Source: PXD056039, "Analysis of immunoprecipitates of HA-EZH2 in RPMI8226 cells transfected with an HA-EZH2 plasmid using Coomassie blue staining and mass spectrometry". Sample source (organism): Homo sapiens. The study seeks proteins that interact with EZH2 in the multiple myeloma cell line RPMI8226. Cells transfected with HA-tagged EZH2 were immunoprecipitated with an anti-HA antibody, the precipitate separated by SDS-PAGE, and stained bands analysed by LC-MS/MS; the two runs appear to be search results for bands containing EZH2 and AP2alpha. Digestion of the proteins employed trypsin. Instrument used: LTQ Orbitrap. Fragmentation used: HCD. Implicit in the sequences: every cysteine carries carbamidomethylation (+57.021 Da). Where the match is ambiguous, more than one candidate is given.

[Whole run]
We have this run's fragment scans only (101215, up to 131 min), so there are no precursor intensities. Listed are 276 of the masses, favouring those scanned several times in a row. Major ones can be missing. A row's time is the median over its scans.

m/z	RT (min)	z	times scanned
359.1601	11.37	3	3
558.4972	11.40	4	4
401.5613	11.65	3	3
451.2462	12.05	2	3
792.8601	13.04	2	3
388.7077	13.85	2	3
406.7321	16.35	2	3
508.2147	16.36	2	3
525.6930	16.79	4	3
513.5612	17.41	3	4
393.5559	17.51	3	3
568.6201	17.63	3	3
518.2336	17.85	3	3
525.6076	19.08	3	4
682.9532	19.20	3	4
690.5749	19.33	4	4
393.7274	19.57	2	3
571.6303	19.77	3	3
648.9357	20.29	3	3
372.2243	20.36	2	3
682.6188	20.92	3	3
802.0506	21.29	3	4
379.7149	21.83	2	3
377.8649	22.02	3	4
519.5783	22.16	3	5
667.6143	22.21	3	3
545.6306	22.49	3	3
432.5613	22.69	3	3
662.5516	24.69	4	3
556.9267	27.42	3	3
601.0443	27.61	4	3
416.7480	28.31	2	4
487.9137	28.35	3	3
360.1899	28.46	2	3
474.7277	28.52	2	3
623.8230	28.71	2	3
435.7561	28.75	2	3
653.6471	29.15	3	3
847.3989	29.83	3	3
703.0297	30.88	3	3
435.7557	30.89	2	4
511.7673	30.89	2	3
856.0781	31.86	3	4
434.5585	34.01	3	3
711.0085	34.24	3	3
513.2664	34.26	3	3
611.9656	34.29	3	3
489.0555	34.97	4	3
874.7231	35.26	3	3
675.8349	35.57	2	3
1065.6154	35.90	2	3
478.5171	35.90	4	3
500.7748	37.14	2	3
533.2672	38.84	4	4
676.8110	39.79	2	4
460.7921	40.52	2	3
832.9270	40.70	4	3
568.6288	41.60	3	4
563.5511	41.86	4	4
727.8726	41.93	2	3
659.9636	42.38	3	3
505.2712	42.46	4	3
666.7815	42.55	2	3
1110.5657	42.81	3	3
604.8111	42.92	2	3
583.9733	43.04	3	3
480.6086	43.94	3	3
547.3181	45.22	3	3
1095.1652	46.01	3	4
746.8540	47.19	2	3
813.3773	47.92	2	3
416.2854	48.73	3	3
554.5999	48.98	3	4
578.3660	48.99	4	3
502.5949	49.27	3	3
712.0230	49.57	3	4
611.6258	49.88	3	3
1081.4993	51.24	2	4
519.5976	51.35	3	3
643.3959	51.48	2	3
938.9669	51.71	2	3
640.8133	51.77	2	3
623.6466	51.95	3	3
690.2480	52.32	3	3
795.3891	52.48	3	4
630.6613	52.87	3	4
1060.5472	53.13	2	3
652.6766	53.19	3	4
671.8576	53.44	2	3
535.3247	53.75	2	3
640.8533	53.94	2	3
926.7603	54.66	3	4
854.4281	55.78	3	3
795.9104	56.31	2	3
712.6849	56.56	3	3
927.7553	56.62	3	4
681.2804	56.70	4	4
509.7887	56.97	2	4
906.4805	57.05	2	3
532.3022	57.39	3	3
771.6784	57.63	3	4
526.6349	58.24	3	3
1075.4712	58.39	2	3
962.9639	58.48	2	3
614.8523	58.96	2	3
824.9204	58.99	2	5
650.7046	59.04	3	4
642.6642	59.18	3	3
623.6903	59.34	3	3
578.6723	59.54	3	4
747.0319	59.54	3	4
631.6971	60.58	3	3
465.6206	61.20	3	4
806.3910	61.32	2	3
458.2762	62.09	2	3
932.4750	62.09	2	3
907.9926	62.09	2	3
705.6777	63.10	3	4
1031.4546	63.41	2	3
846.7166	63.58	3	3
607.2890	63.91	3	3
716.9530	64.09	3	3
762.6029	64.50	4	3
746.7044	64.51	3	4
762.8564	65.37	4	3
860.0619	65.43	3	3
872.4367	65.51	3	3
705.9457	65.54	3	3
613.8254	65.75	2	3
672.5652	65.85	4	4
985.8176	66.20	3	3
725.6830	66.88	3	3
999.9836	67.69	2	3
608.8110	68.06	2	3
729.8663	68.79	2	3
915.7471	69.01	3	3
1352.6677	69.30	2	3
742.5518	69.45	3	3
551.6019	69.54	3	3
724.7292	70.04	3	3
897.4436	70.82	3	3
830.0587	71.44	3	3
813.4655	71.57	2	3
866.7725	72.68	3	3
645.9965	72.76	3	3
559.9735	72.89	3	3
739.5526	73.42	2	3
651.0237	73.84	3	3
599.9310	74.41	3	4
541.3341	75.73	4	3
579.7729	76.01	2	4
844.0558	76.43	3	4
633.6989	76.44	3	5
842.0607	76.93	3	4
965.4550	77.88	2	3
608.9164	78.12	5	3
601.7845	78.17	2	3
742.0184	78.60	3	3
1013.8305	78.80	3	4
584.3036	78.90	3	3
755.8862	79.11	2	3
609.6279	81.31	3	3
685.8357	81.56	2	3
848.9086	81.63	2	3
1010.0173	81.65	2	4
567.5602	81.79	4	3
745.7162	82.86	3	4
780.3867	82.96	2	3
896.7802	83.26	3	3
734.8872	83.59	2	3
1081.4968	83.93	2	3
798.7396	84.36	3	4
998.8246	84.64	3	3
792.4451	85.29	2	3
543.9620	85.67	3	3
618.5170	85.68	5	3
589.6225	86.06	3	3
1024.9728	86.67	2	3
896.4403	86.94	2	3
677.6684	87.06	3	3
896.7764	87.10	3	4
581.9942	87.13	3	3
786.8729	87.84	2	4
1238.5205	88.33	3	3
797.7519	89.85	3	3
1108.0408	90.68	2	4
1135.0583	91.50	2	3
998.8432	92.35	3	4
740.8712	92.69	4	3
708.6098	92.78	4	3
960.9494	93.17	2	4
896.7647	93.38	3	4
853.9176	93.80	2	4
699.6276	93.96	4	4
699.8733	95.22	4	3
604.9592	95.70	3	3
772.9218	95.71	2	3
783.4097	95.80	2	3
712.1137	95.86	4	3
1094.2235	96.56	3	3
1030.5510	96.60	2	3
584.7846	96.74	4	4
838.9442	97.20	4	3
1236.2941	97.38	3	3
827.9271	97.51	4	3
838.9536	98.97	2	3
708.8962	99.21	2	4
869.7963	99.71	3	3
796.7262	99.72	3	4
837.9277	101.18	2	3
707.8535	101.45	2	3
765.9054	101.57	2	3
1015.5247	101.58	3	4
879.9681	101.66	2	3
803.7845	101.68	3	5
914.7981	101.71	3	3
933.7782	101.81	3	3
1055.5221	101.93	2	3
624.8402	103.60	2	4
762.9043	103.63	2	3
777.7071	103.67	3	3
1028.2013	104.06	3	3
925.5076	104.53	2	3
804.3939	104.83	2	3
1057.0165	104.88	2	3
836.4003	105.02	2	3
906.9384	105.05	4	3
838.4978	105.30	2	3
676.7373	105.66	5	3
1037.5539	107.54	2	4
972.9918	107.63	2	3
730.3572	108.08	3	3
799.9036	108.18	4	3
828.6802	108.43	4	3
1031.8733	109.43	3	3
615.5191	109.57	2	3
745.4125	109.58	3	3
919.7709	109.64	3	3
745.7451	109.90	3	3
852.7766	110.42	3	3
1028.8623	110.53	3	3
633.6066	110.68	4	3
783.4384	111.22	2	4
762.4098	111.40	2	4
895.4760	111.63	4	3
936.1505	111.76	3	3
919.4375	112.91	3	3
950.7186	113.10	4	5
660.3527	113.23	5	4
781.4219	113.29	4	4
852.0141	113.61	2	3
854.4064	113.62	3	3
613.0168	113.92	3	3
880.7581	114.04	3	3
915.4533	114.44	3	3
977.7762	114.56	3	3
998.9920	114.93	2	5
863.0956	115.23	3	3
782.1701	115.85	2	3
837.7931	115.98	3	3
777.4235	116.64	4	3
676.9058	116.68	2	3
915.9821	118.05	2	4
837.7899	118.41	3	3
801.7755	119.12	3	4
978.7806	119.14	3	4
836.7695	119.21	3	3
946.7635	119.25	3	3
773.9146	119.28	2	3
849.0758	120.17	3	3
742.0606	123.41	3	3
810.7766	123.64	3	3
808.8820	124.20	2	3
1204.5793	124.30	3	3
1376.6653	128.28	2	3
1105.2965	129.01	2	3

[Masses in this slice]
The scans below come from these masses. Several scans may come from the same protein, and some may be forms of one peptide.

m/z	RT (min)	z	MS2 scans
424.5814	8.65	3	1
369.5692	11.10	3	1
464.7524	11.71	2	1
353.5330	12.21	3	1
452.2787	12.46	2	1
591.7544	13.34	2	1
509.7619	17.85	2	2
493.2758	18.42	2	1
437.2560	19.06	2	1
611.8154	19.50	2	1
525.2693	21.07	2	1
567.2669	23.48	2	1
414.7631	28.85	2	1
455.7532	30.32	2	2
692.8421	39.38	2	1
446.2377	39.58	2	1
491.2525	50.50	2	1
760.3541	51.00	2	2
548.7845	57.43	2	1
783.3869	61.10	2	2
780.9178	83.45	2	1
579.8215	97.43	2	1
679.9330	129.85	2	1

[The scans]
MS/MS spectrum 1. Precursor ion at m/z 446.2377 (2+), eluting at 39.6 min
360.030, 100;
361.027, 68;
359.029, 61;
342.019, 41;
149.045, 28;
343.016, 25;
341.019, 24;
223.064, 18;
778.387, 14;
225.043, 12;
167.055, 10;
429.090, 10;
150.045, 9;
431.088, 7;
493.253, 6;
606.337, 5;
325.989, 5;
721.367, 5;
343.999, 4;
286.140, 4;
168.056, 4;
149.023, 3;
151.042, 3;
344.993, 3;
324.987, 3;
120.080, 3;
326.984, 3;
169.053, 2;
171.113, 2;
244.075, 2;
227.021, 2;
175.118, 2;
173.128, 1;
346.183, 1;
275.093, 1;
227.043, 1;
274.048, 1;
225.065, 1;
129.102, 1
Annotated peaks:
175.12,y1 +R
346.18,y3 +NG
493.25,y4 +F
606.34,y5 +L
721.37,y6 +D
778.39,y7 +G
171.11,b2 +IG
286.14,b3 +D
120.08,imm(F)
Possible sequences: {"IGDLFNGR": "90%"}
From: SRSF protein kinase 1 (SRPK1, Q96SB4) (or a close relative)

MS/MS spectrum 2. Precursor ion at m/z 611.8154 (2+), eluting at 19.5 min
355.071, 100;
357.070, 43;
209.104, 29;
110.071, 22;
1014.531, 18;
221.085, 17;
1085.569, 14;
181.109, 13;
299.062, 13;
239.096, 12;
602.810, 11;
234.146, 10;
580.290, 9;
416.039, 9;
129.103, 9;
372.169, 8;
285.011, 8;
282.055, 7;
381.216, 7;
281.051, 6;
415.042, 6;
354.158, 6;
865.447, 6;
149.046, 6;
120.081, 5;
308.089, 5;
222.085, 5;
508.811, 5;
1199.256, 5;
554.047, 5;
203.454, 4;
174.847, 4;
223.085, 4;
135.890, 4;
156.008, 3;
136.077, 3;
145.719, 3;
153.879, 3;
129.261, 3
Annotated peaks:
234.15,y2 +SK
381.22,y3 +F
1014.53,y8
1085.57,y9 +A
209.10,b2 +HA
372.17,b3 +Y
129.10,y1-18
354.16,b3-18
181.11,a2
602.81,p-18^2
110.07,imm(H)
120.08,imm(F)
136.08,imm(Y)
Possible sequences: {"HAYLQQTFSK": "99%"}
From: Chondroitin sulfate synthase 1 (CHSY1, Q86X52)

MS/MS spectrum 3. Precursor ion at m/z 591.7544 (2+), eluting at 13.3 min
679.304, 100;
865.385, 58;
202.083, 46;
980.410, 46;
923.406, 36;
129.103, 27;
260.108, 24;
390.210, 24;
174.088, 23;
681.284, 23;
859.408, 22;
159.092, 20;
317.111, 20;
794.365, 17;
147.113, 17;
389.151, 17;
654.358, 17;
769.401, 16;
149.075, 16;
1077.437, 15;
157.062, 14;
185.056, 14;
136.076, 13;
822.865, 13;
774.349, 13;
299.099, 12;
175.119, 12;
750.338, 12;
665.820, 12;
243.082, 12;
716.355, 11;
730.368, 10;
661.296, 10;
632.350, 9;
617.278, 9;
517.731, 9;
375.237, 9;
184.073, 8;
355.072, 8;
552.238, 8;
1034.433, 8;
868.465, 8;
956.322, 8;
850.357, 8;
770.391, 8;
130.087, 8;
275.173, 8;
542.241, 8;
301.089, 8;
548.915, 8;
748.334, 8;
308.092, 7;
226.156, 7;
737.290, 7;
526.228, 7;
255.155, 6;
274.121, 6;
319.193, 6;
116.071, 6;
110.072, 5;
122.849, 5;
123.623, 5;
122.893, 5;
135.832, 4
Annotated peaks:
147.11,y1 +K
552.24,y4 +EM(+15.99)E
681.28,y5 +E
794.37,y6 +I
923.41,y7 +E
260.11,b2 +MQ
389.15,b3 +E
129.10,y1-18
130.09,y1-17
617.28,y5-64
730.37,y6-64
859.41,y7-64
1034.43,y8-17
517.73,y8-17^2
243.08,b2-17
Possible sequences: {"MQEIEEM(+15.99)EK": "99%"}
From: SRSF protein kinase 1 (SRPK1, Q96SB4)

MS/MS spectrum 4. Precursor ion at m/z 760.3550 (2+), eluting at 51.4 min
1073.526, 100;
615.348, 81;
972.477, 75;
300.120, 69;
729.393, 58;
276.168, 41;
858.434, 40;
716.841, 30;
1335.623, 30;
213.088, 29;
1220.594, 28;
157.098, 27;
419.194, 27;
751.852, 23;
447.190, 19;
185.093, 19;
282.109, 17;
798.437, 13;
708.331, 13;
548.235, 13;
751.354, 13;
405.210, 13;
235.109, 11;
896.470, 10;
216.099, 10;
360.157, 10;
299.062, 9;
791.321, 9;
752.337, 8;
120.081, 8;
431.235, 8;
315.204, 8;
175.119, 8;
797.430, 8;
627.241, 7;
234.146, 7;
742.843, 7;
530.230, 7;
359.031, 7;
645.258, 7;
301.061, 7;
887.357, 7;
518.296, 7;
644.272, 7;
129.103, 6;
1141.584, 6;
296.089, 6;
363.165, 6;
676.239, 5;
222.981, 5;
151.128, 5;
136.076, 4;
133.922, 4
Annotated peaks:
175.12,y1 +R
276.17,y2 +T
405.21,y3 +E
518.30,y4 +L
615.35,y5 +P
729.39,y6 +N
858.43,y7 +E
972.48,y8 +N
1073.53,y9 +T
1220.59,y10 +F
1335.62,y11 +D
716.84,y12^2 +P
185.09,b2 +SP
300.12,b3 +D
447.19,b4 +F
548.24,b5 +T
791.32,b7 +NE
708.33,y12-17^2
282.11,b3-18
530.23,b5-18
644.27,b6-18
645.26,b6-17
887.36,b8-18
157.10,a2
419.19,a4
751.35,p-18^2
213.09,internal-PD
216.10,internal-TN
360.16,internal-PDF
363.17,internal-FTN
120.08,imm(F)
751.85,p-18^2 M+1
Possible sequences: {"SPDFTNENPLETR": "99%"}
From: Sodium/potassium-transporting ATPase subunit alpha-1 (ATP1A1, P05023)

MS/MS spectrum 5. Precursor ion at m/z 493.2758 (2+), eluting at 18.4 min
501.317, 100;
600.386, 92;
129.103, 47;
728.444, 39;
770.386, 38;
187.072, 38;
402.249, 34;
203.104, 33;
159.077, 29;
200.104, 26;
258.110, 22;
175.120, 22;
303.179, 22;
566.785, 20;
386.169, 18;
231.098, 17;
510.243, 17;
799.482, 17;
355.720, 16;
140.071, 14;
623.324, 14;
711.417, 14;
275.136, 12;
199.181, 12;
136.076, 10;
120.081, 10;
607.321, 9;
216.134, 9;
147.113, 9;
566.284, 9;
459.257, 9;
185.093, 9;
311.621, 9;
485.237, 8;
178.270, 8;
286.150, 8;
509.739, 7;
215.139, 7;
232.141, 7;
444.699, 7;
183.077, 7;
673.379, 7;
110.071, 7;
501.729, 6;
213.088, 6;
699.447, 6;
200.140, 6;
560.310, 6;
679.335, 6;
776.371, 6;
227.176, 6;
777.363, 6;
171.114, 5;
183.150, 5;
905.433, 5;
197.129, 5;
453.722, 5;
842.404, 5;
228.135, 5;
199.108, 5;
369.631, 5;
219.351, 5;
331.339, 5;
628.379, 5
Annotated peaks:
175.12,y1 +R
232.14,y2 +G
303.18,y3 +A
402.25,y4 +V
501.32,y5 +V
600.39,y6 +V
728.44,y7 +Q
799.48,y8 +A
187.07,b2 +DA
258.11,b3 +A
386.17,b4 +Q
485.24,b5 +V
286.15,y3-17
711.42,y7-17
159.08,a2
171.11,internal-VA
200.10,internal-AQ
200.14,internal-QV-28
228.14,internal-QV
Possible sequences: {"DAAQVVVAGR": "99%"}
From: GATOR2 complex protein WDR24 (WDR24, Q96S15)

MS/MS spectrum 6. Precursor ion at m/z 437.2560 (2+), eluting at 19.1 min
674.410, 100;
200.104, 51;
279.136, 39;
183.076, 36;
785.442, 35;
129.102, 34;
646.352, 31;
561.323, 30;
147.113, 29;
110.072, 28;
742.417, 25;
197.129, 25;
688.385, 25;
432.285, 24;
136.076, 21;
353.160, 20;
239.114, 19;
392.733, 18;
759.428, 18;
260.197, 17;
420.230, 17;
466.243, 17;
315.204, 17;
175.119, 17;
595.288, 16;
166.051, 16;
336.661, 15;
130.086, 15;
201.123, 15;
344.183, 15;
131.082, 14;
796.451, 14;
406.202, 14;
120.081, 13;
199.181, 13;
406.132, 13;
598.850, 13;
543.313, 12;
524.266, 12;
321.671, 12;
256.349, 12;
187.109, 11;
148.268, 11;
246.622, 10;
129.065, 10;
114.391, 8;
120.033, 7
Annotated peaks:
147.11,y1 +K
260.20,y2 +L
432.29,y4 +TA
561.32,y5 +E
674.41,y6 +L
200.10,b2 +AQ
129.10,y1-18
130.09,y1-17
543.31,y5-18
785.44,y7-17
392.73,y7-18^2
183.08,b2-17
344.18,internal-LET
Possible sequences: {"AQLETALK": "90%"}
From: Helicase MOV-10 (MOV10, Q9HCE1) (or a close relative)

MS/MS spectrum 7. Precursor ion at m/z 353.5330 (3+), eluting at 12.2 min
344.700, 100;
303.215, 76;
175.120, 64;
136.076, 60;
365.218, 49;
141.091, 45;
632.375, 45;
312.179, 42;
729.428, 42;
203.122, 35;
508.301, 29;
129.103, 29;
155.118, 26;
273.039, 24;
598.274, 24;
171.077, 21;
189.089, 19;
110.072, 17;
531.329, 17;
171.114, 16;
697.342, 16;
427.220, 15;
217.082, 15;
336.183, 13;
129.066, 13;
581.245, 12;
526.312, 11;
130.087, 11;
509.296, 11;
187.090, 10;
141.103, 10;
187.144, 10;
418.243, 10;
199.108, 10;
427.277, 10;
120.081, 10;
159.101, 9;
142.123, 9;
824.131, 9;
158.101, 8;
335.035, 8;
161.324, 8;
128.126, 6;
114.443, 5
Annotated peaks:
175.12,y1 +R
303.22,y2 +K
418.24,y3 +D
531.33,y4 +I
632.38,y5 +T
729.43,y6 +P
365.22,y6^2
427.22,b4
187.14,a2
Possible sequences: {"ITDPTIDKR": "99%"}
From: Lysine-specific histone demethylase 2 (KDM1B, Q8NB78)

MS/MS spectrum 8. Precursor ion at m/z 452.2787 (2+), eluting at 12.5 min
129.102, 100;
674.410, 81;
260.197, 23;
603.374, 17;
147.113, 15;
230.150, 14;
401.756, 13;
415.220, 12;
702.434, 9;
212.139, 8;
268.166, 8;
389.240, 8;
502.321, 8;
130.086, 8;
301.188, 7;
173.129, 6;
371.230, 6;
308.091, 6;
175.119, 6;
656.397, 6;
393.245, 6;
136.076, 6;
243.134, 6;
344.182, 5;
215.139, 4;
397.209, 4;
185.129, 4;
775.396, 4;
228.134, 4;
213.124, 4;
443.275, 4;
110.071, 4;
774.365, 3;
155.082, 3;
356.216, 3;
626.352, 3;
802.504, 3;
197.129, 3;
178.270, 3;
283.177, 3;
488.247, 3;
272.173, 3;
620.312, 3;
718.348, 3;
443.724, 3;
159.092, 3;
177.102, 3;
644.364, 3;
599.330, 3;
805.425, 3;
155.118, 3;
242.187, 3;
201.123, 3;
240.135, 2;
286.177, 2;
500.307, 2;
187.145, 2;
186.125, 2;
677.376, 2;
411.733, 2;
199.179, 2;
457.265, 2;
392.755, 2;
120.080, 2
Annotated peaks:
147.11,y1 +K
260.20,y2 +L
389.24,y3 +E
502.32,y4 +I
603.37,y5 +T
674.41,y6 +A
802.50,y7 +K
401.76,y7^2
230.15,b2 +TK
301.19,b3 +A
644.36,b6 +TIE
129.10,y1-18
130.09,y1-17
242.19,y2-18
371.23,y3-18
656.40,y6-18
392.76,y7-18^2
393.25,y7-17^2
212.14,b2-18
213.12,b2-17
283.18,b3-18
626.35,b6-18
443.28,p-18^2
187.15,internal-TI-28
197.13,internal-TI-18
215.14,internal-TI
243.13,internal-IE
268.17,internal-ATI-18
286.18,internal-ATI
344.18,internal-TIE
356.22,internal-IEL
415.22,internal-ATIE
457.27,internal-TIEL
Possible sequences: {"TKATIELK": "99%"}
From: SWI/SNF-related matrix-associated actin-dependent regulator of chromatin subfamily A member 4 (SMARCA4, P51532)

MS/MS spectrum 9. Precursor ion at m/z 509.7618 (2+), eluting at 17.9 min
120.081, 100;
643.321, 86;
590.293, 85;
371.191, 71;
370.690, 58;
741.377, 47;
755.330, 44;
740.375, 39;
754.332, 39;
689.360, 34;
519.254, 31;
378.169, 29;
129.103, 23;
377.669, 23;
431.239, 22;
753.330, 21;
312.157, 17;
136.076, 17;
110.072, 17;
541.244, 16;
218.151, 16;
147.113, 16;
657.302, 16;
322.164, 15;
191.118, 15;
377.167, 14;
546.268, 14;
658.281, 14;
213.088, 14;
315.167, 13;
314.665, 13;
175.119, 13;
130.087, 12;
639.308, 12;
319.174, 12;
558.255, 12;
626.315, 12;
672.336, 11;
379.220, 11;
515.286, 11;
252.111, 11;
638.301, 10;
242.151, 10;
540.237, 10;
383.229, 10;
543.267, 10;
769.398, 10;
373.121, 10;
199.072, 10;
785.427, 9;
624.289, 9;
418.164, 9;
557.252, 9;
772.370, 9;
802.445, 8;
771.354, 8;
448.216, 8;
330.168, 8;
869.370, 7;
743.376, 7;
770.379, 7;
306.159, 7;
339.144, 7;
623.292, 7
Annotated peaks:
175.12,y1 +R
319.17,y3 +SG
448.22,y4 +E
519.25,y5 +A
590.29,y6 +A
689.36,y7 +V
802.45,y8 +L
330.17,b3 +ESL
672.34,y7-17
199.07,b2-18
312.16,b3-18
Possible sequences: {"ESLVAAESGR": "99%"}
From: GATOR2 complex protein WDR24 (WDR24, Q96S15)

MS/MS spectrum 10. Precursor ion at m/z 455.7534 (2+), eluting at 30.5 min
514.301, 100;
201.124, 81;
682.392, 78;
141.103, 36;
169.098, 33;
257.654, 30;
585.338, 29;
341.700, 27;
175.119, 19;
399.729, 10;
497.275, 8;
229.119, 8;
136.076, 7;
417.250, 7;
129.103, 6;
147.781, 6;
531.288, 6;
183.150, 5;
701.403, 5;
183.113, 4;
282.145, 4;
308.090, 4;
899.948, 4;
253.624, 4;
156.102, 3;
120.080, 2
Annotated peaks:
175.12,y1 +R
417.25,y3 +IE
514.30,y4 +P
257.65,y4^2
585.34,y5 +A
682.39,y6 +P
341.70,y6^2
229.12,b2 +DL
497.28,y4-17
201.12,a2
141.10,internal-PA-28
169.10,internal-PA
Possible sequences: {"DLPAPIER": "99%"}

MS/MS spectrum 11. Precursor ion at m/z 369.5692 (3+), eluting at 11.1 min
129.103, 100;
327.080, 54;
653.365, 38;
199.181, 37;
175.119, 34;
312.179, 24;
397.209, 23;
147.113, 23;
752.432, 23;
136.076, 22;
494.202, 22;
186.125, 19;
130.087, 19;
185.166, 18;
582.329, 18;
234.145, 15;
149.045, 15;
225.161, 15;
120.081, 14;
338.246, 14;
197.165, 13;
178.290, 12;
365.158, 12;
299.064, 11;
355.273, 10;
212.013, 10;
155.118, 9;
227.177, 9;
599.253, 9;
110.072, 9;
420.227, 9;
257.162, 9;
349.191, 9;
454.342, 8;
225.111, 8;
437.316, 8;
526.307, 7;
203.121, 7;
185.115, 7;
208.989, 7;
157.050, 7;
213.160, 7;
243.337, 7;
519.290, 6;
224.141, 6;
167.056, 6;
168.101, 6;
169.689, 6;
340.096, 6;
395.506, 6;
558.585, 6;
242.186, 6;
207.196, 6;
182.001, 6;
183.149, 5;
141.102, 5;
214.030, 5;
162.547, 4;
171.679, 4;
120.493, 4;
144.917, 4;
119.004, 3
Annotated peaks:
147.11,y1 +K
234.15,y2 +S
397.21,y3 +Y
582.33,y5 +GK
653.37,y6 +A
752.43,y7 +V
242.19,b2 +KL
355.27,b3 +I
454.34,b4 +V
129.10,y1-18
130.09,y1-17
225.16,b2-17
338.25,b3-17
437.32,b4-17
257.16,internal-AGK
349.19,internal-GKY
420.23,internal-AGKY
136.08,imm(Y)
Possible sequences: {"KLIVAGKYSK": "99%"}
From: SRSF protein kinase 1 (SRPK1, Q96SB4)

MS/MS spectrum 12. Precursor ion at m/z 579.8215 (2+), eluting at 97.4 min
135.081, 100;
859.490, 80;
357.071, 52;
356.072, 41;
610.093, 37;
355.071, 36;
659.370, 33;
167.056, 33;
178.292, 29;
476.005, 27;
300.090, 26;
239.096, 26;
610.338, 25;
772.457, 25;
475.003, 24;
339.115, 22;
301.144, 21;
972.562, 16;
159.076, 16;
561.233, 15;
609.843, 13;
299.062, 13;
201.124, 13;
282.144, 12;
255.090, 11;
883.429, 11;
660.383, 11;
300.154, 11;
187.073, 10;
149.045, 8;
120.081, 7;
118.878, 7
Annotated peaks:
659.37,y5
772.46,y6 +L
859.49,y7 +S
972.56,y8 +L
187.07,b2 +DA
300.15,b3 +L
282.14,b3-18
159.08,a2
Possible sequences: {"DALSLEEILR": "90%"}
From: Protein spire homolog 1 (SPIRE1, Q08AE8)

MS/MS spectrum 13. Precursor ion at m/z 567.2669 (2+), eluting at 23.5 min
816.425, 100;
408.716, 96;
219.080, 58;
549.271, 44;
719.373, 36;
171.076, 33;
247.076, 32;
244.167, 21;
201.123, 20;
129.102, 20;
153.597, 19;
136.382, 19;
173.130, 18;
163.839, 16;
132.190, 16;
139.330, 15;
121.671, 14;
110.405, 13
Annotated peaks:
549.27,y5
719.37,y7 +GL
816.43,y8 +P
408.72,y8^2
247.08,b2 +DM
219.08,a2
Possible sequences: {"DMAPGLGSETR": "90%"}
From: GATOR2 complex protein WDR24 (WDR24, Q96S15)

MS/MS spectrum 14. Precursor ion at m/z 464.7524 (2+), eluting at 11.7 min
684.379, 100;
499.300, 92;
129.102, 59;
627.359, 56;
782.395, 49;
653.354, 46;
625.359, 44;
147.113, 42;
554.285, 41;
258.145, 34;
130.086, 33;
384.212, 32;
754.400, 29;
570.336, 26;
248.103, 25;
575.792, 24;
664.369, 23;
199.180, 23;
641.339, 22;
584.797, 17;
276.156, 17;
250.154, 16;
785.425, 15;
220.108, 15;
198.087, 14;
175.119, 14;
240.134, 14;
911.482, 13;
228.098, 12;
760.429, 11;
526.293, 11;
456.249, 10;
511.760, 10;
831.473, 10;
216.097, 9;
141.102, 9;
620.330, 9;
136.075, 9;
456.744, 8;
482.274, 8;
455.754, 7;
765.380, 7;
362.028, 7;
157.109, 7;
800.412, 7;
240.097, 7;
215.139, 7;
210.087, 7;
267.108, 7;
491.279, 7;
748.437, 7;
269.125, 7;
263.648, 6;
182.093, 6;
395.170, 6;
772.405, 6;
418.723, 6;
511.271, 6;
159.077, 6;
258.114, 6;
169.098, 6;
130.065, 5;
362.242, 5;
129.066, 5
Annotated peaks:
147.11,y1 +K
276.16,y2 +E
772.41,y7
554.29,b5
653.35,b6 +V
782.40,b7 +E
129.10,y1-18
130.09,y1-17
258.15,y2-18
526.29,a5
625.36,a6
754.40,a7
455.75,p-18^2
Possible sequences: {"RPGGWVEK": "70%"}
From: Sodium/potassium-transporting ATPase subunit alpha-1 (ATP1A1, P05023), if the peptide is right

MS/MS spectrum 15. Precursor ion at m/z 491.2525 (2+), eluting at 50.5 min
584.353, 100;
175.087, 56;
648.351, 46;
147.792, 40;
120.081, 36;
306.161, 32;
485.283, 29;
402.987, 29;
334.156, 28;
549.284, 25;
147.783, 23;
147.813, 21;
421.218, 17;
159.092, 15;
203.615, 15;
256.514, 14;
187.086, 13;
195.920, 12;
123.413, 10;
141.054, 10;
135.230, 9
Annotated peaks:
421.22,y3 +VM(+15.99)R
549.28,y4 +Q
648.35,y5 +V
334.16,b2 +FW
485.28,y4-64
584.35,y5-64
306.16,a2
120.08,imm(F)
159.09,imm(W)
Possible sequences: {"FWVQVM(+15.99)R": "98%"}
From: Protein spire homolog 1 (SPIRE1, Q08AE8)

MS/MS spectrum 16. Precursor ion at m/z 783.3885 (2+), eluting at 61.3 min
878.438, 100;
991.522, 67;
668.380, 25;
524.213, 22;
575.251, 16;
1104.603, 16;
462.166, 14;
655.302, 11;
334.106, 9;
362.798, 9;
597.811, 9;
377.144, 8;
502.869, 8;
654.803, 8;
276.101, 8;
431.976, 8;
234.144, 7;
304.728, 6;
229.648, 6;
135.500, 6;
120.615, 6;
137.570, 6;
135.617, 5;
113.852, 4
Annotated peaks:
878.44,y8
991.52,y9 +L
1104.60,y10 +I
334.11,b3 +ADM(+15.99)
462.17,b4 +Q
575.25,b5 +I
276.10,internal-M(+15.99)Q
Possible sequences: {"ADM(+15.99)QILPVSGEFSR": "90%"}
From: Chondroitin sulfate synthase 1 (CHSY1, Q86X52)

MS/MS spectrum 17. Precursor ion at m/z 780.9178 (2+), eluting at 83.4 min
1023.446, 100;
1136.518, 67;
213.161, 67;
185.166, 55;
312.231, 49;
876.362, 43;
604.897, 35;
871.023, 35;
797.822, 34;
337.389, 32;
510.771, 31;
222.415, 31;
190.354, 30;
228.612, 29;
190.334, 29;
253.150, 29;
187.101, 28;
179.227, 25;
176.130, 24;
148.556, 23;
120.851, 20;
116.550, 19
Annotated peaks:
876.36,y8
1023.45,y9 +F
1136.52,y10 +L
213.16,b2 +LV
312.23,b3 +V
185.17,a2
Possible sequences: {"LVVLLFNSDSNPDK": "90%"}
From: Chondroitin sulfate synthase 1 (CHSY1, Q86X52)

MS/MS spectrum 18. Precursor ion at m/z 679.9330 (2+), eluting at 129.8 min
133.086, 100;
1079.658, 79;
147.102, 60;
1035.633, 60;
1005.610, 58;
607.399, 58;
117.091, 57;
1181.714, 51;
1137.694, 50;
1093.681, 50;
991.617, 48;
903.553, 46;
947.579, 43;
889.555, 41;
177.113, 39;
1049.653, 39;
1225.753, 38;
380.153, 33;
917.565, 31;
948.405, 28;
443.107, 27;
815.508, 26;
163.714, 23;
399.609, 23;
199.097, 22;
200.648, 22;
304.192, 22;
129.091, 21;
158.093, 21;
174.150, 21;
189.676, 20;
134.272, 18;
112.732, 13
Annotated peaks: -
Possible sequences: unassigned

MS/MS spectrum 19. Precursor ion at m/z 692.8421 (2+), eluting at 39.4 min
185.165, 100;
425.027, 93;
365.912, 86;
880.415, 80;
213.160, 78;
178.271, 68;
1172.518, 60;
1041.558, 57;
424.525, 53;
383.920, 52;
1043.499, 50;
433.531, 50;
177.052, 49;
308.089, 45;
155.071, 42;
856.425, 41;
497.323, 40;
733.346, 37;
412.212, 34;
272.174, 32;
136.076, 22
Annotated peaks:
733.35,y6
1172.52,y9 +EYF
213.16,b2 +VL
880.42,b7
185.17,a2
136.08,imm(Y)
Possible sequences: {"VLEYFNNQETK": "90%"}
From: Protein FAM161A (FAM161A, Q3B820)

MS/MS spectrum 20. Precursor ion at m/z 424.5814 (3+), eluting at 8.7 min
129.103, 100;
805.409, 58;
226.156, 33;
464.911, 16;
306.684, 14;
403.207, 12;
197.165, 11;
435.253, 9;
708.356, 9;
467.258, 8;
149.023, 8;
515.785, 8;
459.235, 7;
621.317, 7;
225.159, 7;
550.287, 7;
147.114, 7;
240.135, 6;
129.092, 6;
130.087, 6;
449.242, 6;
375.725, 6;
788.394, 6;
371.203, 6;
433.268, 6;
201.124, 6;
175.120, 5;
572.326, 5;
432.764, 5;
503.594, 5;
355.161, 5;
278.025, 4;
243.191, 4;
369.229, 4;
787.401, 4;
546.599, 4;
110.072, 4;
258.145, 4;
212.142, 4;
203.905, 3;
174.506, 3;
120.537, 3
Annotated peaks:
147.11,y1 +K
449.24,y4 +SSQ
550.29,y5 +T
621.32,y6 +A
708.36,y7 +S
805.41,y8 +P
403.21,y8^2
467.26,y9^2 +K
515.79,y10^2 +P
572.33,y11^2 +L
129.10,y1-18
130.09,y1-17
258.15,y2-17
787.40,y8-18
788.39,y8-17
225.16,b2-17
Possible sequences: {"KLPKPSATSSQK": "99%"}
From: Isoform 3 of Outer dense fiber protein 2 (ODF2, Q5BJF6-3)

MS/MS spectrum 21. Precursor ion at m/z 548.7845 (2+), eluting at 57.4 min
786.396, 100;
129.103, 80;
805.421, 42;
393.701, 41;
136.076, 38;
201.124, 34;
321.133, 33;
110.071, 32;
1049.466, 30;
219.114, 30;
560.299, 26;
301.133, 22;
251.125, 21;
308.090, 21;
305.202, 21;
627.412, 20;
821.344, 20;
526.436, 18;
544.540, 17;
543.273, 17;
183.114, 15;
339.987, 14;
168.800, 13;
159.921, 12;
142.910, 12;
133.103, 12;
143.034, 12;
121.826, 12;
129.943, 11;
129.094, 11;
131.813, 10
Annotated peaks: -
Possible sequences: none found

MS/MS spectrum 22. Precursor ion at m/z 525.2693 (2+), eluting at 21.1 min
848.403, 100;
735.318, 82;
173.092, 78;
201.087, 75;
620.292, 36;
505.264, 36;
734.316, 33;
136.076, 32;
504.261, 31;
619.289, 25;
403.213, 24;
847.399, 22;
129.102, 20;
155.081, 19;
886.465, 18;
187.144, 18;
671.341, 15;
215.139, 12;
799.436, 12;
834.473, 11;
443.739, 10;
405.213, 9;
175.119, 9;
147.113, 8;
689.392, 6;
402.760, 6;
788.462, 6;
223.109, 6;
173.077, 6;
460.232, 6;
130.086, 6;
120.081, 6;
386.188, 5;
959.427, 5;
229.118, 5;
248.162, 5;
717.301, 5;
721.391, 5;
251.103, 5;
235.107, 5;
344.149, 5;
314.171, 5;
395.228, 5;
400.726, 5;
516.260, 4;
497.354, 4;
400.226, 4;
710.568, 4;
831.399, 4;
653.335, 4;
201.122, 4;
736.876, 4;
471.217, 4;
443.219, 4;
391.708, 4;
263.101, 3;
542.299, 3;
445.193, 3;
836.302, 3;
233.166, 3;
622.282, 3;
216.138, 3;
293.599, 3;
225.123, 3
Annotated peaks:
147.11,y1 +K
248.16,y2 +T
395.23,y3 +F
542.30,y4 +F
671.34,y5 +E
799.44,y6 +K
400.23,y6^2
886.47,y7 +S
443.74,y7^2
251.10,b2 +YS
129.10,y1-18
130.09,y1-17
653.34,y5-18
391.71,y6-17^2
443.22,b7-18^2
223.11,a2
516.26,p-18^2
120.08,imm(F)
136.08,imm(Y)
Possible sequences: {"YSKEFFTK": "99%"}
From: SRSF protein kinase 1 (SRPK1, Q96SB4)

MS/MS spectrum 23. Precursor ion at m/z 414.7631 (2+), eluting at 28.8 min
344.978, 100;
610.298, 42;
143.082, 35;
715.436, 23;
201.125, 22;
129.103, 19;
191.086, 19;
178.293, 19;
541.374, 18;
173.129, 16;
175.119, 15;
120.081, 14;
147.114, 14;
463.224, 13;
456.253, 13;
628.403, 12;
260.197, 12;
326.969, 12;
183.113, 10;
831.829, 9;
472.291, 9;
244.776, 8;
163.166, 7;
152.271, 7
Annotated peaks:
147.11,y1 +K
260.20,y2 +L
541.37,y5 +ALP
628.40,y6 +S
715.44,y7 +S
201.13,b2 +IS
129.10,y1-18
183.11,b2-18
173.13,a2
Possible sequences: {"ISSALPLK": "90%"}
From: Transcription factor NF-E4 (NFE4, Q86UQ8)

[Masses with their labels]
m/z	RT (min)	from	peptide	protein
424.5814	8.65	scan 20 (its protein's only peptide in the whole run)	KLPKPSATSSQK	ODF2 (rests on one peptide)
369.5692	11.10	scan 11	KLIVAGKYSK	SRPK1
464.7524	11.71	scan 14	RPGGWVEK (uncertain)	ATP1A1, if the peptide is right
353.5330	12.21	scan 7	ITDPTIDKR	KDM1B
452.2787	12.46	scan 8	TKATIELK	SMARCA4
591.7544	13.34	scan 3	MQEIEEM(+15.99)EK	SRPK1
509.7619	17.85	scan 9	ESLVAAESGR	WDR24
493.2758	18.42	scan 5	DAAQVVVAGR	WDR24
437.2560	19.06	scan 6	AQLETALK	MOV10 (or a close relative)
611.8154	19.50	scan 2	HAYLQQTFSK	CHSY1
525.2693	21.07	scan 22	YSKEFFTK	SRPK1
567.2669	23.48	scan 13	DMAPGLGSETR	WDR24
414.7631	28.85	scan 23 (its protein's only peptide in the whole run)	ISSALPLK	NFE4 (rests on one peptide)
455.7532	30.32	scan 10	DLPAPIER	-
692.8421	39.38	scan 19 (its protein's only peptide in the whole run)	VLEYFNNQETK	FAM161A (rests on one peptide)
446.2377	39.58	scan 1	IGDLFNGR	SRPK1 (or a close relative)
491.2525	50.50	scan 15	FWVQVM(+15.99)R	SPIRE1
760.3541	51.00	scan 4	SPDFTNENPLETR	ATP1A1
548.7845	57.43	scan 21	unassigned	-
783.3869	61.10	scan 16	ADM(+15.99)QILPVSGEFSR	CHSY1
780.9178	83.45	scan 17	LVVLLFNSDSNPDK	CHSY1
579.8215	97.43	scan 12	DALSLEEILR	SPIRE1
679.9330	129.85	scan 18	unassigned	-

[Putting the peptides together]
- Scans 1, 3, 11 and 22: 4 peptides of SRSF protein kinase 1 (SRPK1, Q96SB4). These scans cover residues 72-79, 286-294 and 579-593 of its 655 residues. 1 of the peptides could also come from a close relative.
- Scans 2, 16 and 17: 3 peptides of Chondroitin sulfate synthase 1 (CHSY1, Q86X52). These scans cover residues 470-479, 567-580 and 597-610 of its 802 residues.
- Scans 5, 9 and 13: 3 peptides of GATOR2 complex protein WDR24 (WDR24, Q96S15). These scans cover residues 37-46, 357-366 and 489-499 of its 790 residues.
- Scans 12 and 15: 2 peptides of Protein spire homolog 1 (SPIRE1, Q08AE8). These scans cover residues 38-47 and 272-278 of its 756 residues.